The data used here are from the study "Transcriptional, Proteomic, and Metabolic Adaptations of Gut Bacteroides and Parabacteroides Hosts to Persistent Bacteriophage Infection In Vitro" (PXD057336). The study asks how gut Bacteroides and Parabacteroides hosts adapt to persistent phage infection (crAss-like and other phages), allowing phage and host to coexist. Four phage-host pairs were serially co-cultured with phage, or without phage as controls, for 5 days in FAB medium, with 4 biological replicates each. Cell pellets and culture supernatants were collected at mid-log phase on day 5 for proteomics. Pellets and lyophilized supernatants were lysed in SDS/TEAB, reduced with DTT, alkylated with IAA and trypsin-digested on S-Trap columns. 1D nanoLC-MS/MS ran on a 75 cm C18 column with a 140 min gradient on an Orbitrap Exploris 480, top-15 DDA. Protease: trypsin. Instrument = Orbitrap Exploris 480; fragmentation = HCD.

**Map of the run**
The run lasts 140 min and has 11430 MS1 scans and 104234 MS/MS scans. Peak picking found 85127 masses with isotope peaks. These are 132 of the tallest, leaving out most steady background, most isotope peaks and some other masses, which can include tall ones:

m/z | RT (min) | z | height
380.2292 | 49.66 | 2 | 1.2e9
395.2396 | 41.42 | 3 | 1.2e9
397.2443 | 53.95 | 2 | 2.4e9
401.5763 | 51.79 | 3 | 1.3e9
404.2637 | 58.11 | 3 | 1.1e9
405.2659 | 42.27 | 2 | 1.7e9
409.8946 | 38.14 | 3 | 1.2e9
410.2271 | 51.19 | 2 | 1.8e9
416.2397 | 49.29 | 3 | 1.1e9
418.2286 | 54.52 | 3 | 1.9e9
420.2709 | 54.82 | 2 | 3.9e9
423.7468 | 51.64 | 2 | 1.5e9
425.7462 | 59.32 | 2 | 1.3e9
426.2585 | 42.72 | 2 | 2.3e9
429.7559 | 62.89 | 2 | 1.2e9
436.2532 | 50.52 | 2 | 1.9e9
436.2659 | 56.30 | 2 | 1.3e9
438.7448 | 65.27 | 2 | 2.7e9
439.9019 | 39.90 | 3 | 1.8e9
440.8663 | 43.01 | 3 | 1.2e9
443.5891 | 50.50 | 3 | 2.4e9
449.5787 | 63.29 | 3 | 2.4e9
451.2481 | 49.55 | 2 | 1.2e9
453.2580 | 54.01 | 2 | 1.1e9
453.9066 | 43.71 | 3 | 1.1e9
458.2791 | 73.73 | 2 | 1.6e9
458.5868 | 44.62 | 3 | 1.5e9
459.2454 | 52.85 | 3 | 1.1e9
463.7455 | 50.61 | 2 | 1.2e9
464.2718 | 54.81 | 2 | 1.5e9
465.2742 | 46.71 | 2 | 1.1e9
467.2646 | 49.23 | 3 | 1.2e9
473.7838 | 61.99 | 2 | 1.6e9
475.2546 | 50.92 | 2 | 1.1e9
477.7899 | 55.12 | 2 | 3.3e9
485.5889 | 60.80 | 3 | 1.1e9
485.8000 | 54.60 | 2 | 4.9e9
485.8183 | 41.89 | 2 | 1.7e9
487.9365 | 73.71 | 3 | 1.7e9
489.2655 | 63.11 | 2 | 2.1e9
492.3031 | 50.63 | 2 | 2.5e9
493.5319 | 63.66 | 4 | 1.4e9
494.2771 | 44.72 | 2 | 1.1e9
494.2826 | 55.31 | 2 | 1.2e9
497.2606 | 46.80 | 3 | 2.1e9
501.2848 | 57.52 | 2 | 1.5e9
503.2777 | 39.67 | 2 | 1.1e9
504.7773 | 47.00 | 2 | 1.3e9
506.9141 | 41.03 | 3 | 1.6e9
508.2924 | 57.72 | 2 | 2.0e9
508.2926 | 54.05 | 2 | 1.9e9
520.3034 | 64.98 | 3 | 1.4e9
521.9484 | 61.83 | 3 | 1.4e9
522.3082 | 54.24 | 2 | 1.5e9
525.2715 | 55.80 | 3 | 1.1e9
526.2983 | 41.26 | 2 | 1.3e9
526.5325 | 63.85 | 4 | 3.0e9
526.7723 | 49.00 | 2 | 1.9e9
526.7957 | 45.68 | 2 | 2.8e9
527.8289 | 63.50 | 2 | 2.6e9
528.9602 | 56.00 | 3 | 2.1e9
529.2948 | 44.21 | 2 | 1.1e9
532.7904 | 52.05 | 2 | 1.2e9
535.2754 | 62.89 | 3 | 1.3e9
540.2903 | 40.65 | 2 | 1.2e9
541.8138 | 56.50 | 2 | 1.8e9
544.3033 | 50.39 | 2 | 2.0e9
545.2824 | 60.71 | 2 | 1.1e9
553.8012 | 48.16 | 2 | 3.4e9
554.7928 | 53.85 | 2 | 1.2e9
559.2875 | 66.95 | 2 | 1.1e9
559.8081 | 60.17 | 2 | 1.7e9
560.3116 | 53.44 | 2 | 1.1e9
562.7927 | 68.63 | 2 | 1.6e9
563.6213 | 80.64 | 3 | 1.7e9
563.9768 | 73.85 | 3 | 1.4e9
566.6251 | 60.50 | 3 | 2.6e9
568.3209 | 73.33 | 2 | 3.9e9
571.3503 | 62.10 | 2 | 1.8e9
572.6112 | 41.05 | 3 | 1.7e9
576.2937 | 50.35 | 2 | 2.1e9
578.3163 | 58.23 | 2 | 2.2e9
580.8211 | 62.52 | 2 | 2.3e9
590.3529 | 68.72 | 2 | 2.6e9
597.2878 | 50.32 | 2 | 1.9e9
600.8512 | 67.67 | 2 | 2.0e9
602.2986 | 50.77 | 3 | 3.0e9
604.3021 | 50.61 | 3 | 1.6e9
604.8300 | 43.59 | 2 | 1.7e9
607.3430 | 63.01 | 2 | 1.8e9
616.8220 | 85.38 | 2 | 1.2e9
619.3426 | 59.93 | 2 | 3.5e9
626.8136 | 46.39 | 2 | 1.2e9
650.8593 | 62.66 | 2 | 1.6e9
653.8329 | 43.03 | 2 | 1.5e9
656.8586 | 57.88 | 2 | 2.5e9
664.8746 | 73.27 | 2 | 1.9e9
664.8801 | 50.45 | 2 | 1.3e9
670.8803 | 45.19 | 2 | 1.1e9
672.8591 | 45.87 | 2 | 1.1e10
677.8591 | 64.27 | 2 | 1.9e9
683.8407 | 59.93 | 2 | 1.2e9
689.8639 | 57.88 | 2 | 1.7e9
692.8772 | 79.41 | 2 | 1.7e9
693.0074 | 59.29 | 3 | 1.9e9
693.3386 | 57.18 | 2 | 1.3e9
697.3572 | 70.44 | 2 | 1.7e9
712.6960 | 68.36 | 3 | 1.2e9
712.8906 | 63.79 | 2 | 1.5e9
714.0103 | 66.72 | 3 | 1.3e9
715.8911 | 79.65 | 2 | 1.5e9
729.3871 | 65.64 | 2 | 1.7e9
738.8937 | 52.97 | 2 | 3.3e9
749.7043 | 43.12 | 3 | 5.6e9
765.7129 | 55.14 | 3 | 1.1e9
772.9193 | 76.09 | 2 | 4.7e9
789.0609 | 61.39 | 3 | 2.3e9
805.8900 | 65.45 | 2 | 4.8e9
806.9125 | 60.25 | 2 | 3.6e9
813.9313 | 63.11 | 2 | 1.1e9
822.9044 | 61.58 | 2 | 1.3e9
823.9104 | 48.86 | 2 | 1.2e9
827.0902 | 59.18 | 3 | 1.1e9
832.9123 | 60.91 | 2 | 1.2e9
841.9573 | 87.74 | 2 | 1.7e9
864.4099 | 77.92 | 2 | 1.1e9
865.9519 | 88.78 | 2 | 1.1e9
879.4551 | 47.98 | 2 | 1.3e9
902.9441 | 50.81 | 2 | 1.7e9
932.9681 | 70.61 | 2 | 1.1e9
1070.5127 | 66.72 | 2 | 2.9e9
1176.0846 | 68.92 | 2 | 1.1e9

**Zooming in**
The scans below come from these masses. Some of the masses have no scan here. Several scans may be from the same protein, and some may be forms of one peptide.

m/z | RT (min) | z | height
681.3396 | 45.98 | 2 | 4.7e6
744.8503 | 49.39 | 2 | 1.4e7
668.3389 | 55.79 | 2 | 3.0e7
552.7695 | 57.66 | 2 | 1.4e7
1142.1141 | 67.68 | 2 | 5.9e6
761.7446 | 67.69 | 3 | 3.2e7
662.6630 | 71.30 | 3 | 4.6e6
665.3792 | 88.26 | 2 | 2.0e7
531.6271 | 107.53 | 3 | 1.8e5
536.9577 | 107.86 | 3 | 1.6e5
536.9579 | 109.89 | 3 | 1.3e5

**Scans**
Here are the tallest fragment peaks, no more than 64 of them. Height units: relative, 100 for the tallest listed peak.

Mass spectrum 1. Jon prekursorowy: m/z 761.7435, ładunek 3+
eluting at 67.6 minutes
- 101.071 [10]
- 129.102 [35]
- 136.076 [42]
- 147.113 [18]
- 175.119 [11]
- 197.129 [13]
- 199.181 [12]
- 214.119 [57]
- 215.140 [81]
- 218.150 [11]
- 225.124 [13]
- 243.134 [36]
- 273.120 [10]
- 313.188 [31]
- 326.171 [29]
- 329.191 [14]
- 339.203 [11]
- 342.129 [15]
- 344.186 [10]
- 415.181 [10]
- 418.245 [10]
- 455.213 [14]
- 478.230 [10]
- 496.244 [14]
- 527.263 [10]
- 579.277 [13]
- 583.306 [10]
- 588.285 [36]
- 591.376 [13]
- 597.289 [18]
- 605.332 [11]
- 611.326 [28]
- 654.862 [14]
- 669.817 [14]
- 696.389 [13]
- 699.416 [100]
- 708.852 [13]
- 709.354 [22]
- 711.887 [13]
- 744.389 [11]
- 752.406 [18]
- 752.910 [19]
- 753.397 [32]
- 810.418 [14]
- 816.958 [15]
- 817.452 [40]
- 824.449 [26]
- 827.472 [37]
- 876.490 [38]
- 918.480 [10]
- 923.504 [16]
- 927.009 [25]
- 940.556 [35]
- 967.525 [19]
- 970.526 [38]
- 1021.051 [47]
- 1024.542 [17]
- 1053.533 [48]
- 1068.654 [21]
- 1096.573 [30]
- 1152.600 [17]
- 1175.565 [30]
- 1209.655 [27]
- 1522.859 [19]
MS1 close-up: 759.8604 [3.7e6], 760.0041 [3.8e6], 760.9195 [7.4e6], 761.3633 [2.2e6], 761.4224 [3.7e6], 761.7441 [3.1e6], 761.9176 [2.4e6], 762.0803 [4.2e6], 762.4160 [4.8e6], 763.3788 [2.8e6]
Candidates:
- ELTSTTQPEDIKLQPAIAATR: 0.99
Identified fragments: 699.416 (y7), 215.140 (a2), 1021.051 (y19^2), 817.452 (y15-17^2), 970.526 (y18^2), 876.490 (y16^2), 827.472 (y8), 243.134 (b2), 940.556 (y9), 326.171 (b3-18), 927.009 (y17^2), 1068.654 (y10), 1522.859 (y14), 816.958 (y15-18^2), 342.129 (int(PED)), 455.213 (int(PEDI)), 329.191 (y3-18), 225.124 (b2-18), 591.376 (y11^2), 696.389 (int(PEDIKL)), 175.119 (y1), 339.203 (int(LQP)), 344.186 (b3), 583.306 (int(PEDIK)), 418.245 (y4), 101.071 (Imm-Q)

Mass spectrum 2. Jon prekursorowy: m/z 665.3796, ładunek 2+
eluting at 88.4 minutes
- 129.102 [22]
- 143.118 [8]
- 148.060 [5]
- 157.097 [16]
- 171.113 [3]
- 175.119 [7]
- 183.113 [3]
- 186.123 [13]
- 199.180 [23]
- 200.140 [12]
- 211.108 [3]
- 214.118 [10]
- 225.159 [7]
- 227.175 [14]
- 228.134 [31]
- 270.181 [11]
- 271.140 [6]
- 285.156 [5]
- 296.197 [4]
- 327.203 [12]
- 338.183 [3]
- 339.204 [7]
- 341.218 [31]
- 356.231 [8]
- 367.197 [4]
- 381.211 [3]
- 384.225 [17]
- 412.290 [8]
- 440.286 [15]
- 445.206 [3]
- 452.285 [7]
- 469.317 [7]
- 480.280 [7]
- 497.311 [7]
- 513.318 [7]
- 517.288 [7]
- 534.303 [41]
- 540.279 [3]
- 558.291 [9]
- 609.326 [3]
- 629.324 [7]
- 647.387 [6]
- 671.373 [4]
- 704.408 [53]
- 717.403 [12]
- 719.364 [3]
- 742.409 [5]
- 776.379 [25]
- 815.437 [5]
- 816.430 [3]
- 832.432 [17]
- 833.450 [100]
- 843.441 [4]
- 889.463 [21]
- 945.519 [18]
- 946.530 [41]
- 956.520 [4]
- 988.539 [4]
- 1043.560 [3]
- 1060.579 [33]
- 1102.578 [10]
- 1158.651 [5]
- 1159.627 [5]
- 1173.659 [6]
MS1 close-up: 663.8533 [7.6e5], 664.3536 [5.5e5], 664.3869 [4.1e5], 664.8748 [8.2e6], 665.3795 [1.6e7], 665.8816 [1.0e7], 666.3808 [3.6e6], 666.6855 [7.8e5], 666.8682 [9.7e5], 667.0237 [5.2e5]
Candidates:
- GVLNIEGLPVYR: 0.99
Identified fragments: 833.450 (y7), 704.408 (y6), 946.530 (y8), 534.303 (y4), 1060.579 (y9), 228.134 (int(LN)), 129.102 (a2), 384.225 (b4), 157.097 (b2), 327.203 (int(VLN)), 200.140 (int(LN-28)), 270.181 (b3), 356.231 (a4), 143.118 (int(GL-28)), 480.280 (b5-17), 175.119 (y1), 469.317 (a5), 497.311 (b5), 1173.659 (y10), 647.387 (y5), 815.437 (y7-18), 367.197 (b4-17), 171.113 (int(GL)), 1043.560 (y9-17), 816.430 (y7-17), 338.183 (y2), 609.326 (b6-17)
Another precursor seems to contribute: IINVLGSDGKLAE (2+, m/z 664.87): 148.060 (y1), 227.175 (b2), 341.218 (b3), 440.286 (b4), 776.379 (y8), 889.463 (y9), 1102.578 (y11)

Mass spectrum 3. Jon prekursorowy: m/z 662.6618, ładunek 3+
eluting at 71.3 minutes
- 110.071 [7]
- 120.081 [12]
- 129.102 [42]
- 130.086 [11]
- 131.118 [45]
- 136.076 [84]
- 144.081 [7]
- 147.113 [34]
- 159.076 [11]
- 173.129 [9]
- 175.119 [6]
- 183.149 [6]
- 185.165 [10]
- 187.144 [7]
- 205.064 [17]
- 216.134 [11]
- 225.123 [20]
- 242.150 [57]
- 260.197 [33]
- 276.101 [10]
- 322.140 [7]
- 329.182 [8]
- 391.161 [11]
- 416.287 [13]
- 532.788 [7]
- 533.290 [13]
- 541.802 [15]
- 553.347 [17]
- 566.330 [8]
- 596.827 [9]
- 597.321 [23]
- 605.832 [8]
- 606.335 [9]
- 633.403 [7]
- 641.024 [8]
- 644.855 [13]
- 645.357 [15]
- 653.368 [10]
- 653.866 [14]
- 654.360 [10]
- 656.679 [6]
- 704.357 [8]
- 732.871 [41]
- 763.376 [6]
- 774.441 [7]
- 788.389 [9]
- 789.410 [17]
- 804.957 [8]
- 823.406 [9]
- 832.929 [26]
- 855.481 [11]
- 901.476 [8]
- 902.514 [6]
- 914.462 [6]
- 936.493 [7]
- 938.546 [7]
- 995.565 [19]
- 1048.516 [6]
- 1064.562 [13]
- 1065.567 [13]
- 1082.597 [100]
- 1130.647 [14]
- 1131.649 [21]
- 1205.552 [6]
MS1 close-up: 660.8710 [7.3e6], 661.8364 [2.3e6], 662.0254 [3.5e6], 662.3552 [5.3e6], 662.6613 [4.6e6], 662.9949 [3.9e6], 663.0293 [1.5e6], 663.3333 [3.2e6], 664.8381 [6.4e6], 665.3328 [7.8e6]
Candidates:
- TGYSIGGFDADKIQGTDLK: 0.90
Identified fragments: 136.076 (Imm-Y), 129.102 (y1-18), 732.871 (y14^2), 147.113 (y1), 260.197 (y2), 832.929 (y16^2), 789.410 (y15^2), 533.290 (y5), 120.081 (Imm-F), 130.086 (y1-17), 391.161 (b4-18), 159.076 (b2), 704.357 (y13^2), 774.441 (y7), 322.140 (b3), 914.462 (y17^2)

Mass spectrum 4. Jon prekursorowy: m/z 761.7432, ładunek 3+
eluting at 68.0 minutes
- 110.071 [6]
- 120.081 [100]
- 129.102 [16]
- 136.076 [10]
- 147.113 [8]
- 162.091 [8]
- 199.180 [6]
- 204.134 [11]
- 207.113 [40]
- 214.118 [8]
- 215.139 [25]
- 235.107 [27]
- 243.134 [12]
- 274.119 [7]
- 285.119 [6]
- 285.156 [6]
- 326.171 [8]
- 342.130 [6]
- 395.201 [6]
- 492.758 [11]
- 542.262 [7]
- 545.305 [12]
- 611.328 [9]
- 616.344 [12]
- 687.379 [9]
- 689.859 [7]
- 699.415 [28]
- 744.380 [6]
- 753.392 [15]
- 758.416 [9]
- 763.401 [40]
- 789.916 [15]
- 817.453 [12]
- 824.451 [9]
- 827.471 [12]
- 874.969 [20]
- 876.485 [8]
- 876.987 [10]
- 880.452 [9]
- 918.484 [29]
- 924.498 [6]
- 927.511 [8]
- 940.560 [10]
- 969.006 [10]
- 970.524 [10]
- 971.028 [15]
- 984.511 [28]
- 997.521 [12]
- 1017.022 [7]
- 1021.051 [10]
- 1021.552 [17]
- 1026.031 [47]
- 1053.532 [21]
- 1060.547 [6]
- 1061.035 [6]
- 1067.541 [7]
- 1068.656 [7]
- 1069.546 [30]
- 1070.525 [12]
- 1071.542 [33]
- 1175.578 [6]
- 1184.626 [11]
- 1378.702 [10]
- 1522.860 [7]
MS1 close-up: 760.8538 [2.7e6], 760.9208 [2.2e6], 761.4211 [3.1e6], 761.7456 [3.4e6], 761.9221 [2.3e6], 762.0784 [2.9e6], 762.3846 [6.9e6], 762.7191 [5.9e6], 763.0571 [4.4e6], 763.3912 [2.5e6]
Same precursor as scan 1 and at about the same time. Recurring here: scan 1's y7, y8, y9, y10, y14, y16^2, y18^2 and y19^2.
Candidates:
- ELTSTTQPEDIKLQPAIAATR: 0.90
Identified fragments: 699.415 (y7), 215.139 (a2), 1021.552 (y19^2+i), 971.028 (y18^2+i), 827.471 (y8), 817.453 (y15-17^2), 243.134 (b2), 1021.051 (y19^2), 940.560 (y9), 969.006 (b18^2), 876.987 (y16^2+i), 970.524 (y18^2), 876.485 (y16^2), 326.171 (b3-18), 1068.656 (y10), 1522.860 (y14), 924.498 (b17-18^2), 342.130 (int(PED))

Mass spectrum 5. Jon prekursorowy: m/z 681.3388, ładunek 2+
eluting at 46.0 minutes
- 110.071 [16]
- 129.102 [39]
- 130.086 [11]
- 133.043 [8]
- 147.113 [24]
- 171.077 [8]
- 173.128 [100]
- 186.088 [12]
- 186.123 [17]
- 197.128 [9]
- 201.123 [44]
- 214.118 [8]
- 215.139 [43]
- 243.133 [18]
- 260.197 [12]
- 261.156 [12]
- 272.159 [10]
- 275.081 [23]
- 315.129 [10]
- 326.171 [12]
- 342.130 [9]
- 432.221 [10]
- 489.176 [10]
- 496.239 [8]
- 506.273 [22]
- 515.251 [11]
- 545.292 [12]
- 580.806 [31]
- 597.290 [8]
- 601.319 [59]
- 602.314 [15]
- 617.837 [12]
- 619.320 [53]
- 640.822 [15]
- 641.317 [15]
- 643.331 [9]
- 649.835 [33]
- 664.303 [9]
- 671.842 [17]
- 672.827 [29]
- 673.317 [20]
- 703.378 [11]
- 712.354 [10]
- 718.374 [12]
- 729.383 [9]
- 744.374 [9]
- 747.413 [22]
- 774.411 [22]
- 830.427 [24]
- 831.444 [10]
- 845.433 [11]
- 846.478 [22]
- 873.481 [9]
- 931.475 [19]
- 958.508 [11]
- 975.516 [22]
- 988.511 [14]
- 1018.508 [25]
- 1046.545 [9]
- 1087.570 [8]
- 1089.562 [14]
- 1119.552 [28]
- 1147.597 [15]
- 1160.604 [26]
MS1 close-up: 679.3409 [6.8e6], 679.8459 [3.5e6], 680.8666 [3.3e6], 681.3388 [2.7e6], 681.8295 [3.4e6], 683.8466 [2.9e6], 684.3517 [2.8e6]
Compared with scan 4, this peptide measures about 921.54 Da lighter. Recurring here: scan 4's b2. Moved by the same mass: scan 4's y10 to 147.113 (y1 here), y14 to 601.319 (y5 here).
Candidates:
- ELTSTTQPEDIK: 0.90
Identified fragments: 601.319 (y5), 215.139 (a2), 129.102 (y1-18), 672.827 (parent-17^2), 1119.552 (y10), 1018.508 (y9), 147.113 (y1), 830.427 (y7), 931.475 (y8), 243.133 (b2), 326.171 (b3-18), 260.197 (y2), 130.086 (y1-17), 712.354 (y6-17), 342.130 (int(PED)), 729.383 (y6)
Another precursor seems to contribute: C(+57.02)NVDVAGTINNGK (2+, m/z 681.33): 275.081 (b2), 432.221 (y4), 489.176 (b4), 703.378 (y7), 774.411 (y8), 873.481 (y9), 988.511 (y10), 1087.570 (y11)

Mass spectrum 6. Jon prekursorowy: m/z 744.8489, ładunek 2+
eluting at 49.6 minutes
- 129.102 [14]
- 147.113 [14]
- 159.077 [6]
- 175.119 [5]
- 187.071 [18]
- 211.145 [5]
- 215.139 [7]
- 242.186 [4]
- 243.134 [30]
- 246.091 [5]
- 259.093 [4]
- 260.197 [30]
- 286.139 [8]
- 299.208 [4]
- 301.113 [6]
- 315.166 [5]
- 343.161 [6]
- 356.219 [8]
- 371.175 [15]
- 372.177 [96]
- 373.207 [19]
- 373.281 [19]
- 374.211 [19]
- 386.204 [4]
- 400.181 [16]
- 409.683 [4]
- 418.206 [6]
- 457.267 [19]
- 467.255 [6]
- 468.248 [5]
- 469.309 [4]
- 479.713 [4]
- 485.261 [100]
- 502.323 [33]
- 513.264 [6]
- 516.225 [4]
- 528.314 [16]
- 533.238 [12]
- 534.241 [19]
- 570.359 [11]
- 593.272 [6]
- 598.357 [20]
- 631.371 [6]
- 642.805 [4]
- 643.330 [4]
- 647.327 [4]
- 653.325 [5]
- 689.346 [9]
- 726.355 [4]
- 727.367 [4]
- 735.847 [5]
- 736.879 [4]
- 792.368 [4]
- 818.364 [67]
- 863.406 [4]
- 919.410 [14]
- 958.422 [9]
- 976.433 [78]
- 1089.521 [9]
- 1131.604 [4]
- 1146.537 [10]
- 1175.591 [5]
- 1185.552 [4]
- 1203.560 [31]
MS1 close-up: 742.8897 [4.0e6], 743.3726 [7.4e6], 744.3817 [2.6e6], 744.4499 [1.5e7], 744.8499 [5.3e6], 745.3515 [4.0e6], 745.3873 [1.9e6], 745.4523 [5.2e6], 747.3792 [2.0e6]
Candidates:
- DAVGGIGTPTSDNER: 0.99
Identified fragments: 976.433 (y9), 818.364 (y7), 1203.560 (y12), 187.071 (b2), 400.181 (b5), 919.410 (y8), 533.238 (y4), 1146.537 (y11), 1089.521 (y10), 958.422 (y9-18), 286.139 (b3), 343.161 (b4), 513.264 (b6), 593.272 (y12-18^2), 159.077 (a2), 418.206 (y3), 175.119 (y1), 735.847 (parent-18^2), 653.325 (b8-18), 315.166 (a4), 409.683 (y7^2), 1185.552 (b13), 642.805 (y13-18^2), 479.713 (y9-18^2)

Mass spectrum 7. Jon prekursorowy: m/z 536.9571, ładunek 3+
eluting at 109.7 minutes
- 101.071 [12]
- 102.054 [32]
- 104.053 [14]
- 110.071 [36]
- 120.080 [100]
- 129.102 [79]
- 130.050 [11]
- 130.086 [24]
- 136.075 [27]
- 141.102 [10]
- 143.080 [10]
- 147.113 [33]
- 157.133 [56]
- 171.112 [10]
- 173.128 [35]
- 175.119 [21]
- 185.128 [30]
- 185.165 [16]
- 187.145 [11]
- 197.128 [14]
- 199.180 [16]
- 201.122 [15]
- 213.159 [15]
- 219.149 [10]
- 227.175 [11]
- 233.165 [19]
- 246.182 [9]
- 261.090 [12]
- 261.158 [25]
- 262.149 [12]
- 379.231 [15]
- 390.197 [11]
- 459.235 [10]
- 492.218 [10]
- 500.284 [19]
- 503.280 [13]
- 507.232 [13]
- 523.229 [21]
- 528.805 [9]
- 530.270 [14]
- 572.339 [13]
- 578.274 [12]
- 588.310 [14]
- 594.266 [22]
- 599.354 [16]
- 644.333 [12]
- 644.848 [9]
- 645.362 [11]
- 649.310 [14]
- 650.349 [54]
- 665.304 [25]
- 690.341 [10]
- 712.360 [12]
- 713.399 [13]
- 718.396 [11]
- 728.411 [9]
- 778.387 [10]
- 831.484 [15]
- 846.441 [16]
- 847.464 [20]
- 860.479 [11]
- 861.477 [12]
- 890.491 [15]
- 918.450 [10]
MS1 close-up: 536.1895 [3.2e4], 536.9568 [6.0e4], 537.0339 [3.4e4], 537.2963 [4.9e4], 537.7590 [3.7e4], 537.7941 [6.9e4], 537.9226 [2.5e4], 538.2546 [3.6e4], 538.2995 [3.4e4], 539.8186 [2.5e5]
Candidates:
- MKPTLFLLAAGM(+15.99)GSR: 0.99
Identified fragments: 120.080 (Imm-F), 665.304 (y7), 594.266 (y6), 523.229 (y5), 175.119 (y1), 831.484 (b7), 104.053 (Imm-M), 530.270 (y6-64), 572.339 (b11^2), 262.149 (y2), 718.396 (b6), 778.387 (y8)

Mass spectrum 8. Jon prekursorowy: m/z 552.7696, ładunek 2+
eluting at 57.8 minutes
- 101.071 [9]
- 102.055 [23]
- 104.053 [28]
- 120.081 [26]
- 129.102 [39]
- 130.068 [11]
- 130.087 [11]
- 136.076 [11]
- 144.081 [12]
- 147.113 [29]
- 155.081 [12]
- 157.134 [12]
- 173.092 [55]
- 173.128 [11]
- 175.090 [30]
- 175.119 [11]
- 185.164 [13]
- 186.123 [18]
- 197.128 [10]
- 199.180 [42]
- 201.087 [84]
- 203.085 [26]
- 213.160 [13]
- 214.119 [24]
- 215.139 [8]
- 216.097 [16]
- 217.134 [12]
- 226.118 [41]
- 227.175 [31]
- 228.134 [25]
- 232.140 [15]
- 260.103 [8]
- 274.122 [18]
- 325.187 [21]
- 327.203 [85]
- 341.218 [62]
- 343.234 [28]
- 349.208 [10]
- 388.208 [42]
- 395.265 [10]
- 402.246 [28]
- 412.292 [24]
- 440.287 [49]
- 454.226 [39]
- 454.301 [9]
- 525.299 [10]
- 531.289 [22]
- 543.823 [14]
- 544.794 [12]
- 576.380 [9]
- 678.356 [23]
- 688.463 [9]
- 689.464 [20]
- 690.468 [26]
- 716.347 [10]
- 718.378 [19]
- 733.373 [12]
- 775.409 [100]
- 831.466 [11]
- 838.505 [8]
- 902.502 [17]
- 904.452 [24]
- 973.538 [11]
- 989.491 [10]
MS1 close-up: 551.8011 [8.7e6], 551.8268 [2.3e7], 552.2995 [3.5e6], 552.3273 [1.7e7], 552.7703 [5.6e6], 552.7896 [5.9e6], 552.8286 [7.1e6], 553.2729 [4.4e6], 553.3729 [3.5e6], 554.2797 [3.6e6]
Candidates:
- AEEPFEGIGR: 0.99
Identified fragments: 775.409 (y7), 201.087 (b2), 173.092 (a2), 388.208 (y7^2), 402.246 (y4), 120.081 (Imm-F), 228.134 (int(GIG)), 904.452 (y8), 678.356 (y6), 102.055 (Imm-E), 531.289 (y5), 232.140 (y2), 175.119 (y1)
Another precursor seems to contribute: MAALM(+15.99)EVPVK (2+, m/z 552.79): 147.113 (y1), 203.085 (b2), 274.122 (b3), 343.234 (y3), 718.378 (y6), 831.466 (y7), 902.502 (y8), 973.538 (y9)

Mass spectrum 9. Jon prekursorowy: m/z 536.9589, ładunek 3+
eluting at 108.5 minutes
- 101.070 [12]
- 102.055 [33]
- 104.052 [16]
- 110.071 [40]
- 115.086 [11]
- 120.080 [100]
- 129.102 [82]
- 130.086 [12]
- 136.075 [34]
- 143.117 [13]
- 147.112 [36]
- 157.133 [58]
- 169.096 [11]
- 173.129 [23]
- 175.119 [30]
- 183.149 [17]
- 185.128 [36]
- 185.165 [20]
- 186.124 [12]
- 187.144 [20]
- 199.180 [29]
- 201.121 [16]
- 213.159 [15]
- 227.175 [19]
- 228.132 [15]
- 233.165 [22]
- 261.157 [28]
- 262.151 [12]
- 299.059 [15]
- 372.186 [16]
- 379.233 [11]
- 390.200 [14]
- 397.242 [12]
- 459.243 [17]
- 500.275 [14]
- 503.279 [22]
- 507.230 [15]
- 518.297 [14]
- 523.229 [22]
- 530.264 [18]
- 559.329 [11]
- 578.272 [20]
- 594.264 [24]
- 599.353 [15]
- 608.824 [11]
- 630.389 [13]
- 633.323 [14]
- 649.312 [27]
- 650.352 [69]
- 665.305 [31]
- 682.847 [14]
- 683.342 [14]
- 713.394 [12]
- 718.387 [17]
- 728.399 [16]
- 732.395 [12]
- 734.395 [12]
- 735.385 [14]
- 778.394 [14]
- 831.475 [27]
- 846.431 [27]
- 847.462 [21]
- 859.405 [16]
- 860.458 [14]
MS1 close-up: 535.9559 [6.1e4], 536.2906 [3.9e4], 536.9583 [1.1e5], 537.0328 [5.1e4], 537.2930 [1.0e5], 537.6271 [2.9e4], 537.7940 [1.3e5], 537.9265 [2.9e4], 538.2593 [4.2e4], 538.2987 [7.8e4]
The same precursor as scan 7. Recurring here: scan 7's b6, b7, y1, y2, y5, y6, y7 and y8.
Candidates:
- MKPTLFLLAAGM(+15.99)GSR: 0.98
Identified fragments: 120.080 (Imm-F), 665.305 (y7), 175.119 (y1), 831.475 (b7), 594.264 (y6), 523.229 (y5), 530.264 (y6-64), 718.387 (b6), 104.052 (Imm-M), 778.394 (y8), 262.151 (y2)

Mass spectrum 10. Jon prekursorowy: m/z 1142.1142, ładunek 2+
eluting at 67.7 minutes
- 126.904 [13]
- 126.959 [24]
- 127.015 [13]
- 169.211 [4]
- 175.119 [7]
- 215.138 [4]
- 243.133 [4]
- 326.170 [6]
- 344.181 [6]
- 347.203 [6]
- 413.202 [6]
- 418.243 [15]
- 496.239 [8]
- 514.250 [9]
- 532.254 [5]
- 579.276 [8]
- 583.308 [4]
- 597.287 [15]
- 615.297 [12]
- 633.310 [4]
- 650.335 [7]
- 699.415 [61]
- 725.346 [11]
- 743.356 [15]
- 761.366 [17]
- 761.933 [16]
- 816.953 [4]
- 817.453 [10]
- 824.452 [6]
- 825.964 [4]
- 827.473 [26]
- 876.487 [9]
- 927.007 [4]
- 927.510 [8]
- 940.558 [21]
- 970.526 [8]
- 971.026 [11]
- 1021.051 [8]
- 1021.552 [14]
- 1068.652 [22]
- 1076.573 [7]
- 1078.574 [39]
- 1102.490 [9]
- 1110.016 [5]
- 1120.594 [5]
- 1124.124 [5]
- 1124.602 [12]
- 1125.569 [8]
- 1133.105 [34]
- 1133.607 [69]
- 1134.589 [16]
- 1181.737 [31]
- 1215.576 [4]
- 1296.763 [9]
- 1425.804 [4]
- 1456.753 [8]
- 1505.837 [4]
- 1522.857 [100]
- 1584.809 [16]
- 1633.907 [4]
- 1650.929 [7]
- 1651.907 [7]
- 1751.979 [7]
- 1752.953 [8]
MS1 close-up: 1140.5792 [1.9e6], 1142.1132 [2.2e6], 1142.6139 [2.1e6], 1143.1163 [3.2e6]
Same neutral mass as scan 1, at another charge and at about the same time. Recurring here: that scan's y8, y9, y10, y14, y16^2, y17^2, y18^2 and y19^2.
Candidates:
- ELTSTTQPEDIKLQPAIAATR: 0.99
Identified fragments: 1522.857 (y14), 1133.607 (parent-17^2), 699.415 (y7), 1133.105 (parent-18^2), 1181.737 (y11), 827.473 (y8), 1068.652 (y10), 940.558 (y9), 761.366 (b7), 761.933 (y14^2), 1584.809 (b14), 743.356 (b7-18), 418.243 (y4), 1021.552 (y19^2+i), 615.297 (b6-18), 971.026 (y18^2+i), 817.453 (y15-17^2), 876.487 (y16^2), 514.250 (b5-18), 1102.490 (b10), 1296.763 (y12), 1021.051 (y19^2), 970.526 (y18^2), 1456.753 (b13), 927.510 (y17^2+i), 175.119 (y1), 1650.929 (y15), 1751.979 (y16), 344.181 (b3), 347.203 (y3), 413.202 (b4-18), 326.170 (b3-18), 816.953 (y15-18^2), 927.007 (y17^2), 583.308 (int(PEDIK)), 1215.576 (b11), 633.310 (b6), 1425.804 (y13), 825.964 (y15^2), 243.133 (b2), 215.138 (a2), 1505.837 (y14-17)

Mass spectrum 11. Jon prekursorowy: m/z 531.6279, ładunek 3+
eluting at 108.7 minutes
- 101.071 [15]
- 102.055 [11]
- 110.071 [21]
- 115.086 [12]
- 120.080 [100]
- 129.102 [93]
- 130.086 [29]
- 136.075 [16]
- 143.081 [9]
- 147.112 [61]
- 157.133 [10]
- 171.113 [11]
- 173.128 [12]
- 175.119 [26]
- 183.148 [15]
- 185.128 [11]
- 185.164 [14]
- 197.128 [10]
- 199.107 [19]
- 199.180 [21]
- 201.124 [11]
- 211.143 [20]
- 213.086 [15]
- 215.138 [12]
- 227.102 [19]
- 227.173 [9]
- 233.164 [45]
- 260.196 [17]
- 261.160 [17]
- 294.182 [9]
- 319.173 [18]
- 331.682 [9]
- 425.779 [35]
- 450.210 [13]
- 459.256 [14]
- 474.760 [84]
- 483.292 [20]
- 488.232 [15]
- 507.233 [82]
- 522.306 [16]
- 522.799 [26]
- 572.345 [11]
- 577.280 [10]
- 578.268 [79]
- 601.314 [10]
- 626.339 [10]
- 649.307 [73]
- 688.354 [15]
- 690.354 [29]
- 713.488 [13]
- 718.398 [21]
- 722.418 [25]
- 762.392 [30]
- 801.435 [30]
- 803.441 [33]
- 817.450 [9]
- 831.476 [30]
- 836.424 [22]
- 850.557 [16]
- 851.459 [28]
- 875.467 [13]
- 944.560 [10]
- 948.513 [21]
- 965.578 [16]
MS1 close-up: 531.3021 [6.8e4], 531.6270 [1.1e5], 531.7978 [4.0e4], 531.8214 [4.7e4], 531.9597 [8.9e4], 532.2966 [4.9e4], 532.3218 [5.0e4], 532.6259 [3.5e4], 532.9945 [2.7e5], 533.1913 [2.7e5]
Against scan 7, the neutral mass is about 15.99 Da lighter. Shared peaks include that scan's b6, b7 and y1. Moved by the same mass: scan 7's y5 to 507.233, y6 to 578.268, y7 to 649.307, y8 to 762.392.
Candidates:
- MKPTLFLLAAGMGSR: 0.99
Identified fragments: 120.080 (Imm-F), 507.233 (y5), 578.268 (y6), 649.307 (y7), 762.392 (y8), 831.476 (b7), 175.119 (y1), 722.418 (y14-18^2), 718.398 (b6), 319.173 (y3), 459.256 (int(PTLF)), 450.210 (y4), 875.467 (y9), 572.345 (int(PTLFL)), 944.560 (b8)

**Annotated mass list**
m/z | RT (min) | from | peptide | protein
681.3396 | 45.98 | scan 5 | ELTSTTQPEDIK | B3/4 domain protein (A0A6N2V7U5)
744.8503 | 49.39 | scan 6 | DAVGGIGTPTSDNER | B3/4 domain protein (A0A6N2V7U5)
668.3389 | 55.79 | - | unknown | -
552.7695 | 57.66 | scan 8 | AEEPFEGIGR | B3/4 domain protein (A0A6N2V7U5)
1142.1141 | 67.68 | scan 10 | ELTSTTQPEDIKLQPAIAATR | B3/4 domain protein (A0A6N2V7U5)
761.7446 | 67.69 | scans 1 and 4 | ELTSTTQPEDIKLQPAIAATR | B3/4 domain protein (A0A6N2V7U5)
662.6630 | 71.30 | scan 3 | TGYSIGGFDADKIQGTDLK | B3/4 domain protein (A0A6N2V7U5)
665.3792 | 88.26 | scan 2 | GVLNIEGLPVYR | B3/4 domain protein (A0A6N2V7U5)
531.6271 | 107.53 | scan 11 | MKPTLFLLAAGMGSR | Nucleotidyltransferase (A0A412P901)
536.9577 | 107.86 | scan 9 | MKPTLFLLAAGM(+15.99)GSR | Nucleotidyltransferase (A0A412P901)
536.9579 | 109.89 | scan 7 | MKPTLFLLAAGM(+15.99)GSR | Nucleotidyltransferase (A0A412P901)

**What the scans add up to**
- Scans 1, 2, 3, 4, 5, 6, 8 and 10: 6 peptides of B3/4 domain protein (BILFYP9_00104, A0A6N2V7U5, Bacteroides intestinalis). These scans cover residues 45-65, 112-130 and 136-172 of its 221 residues.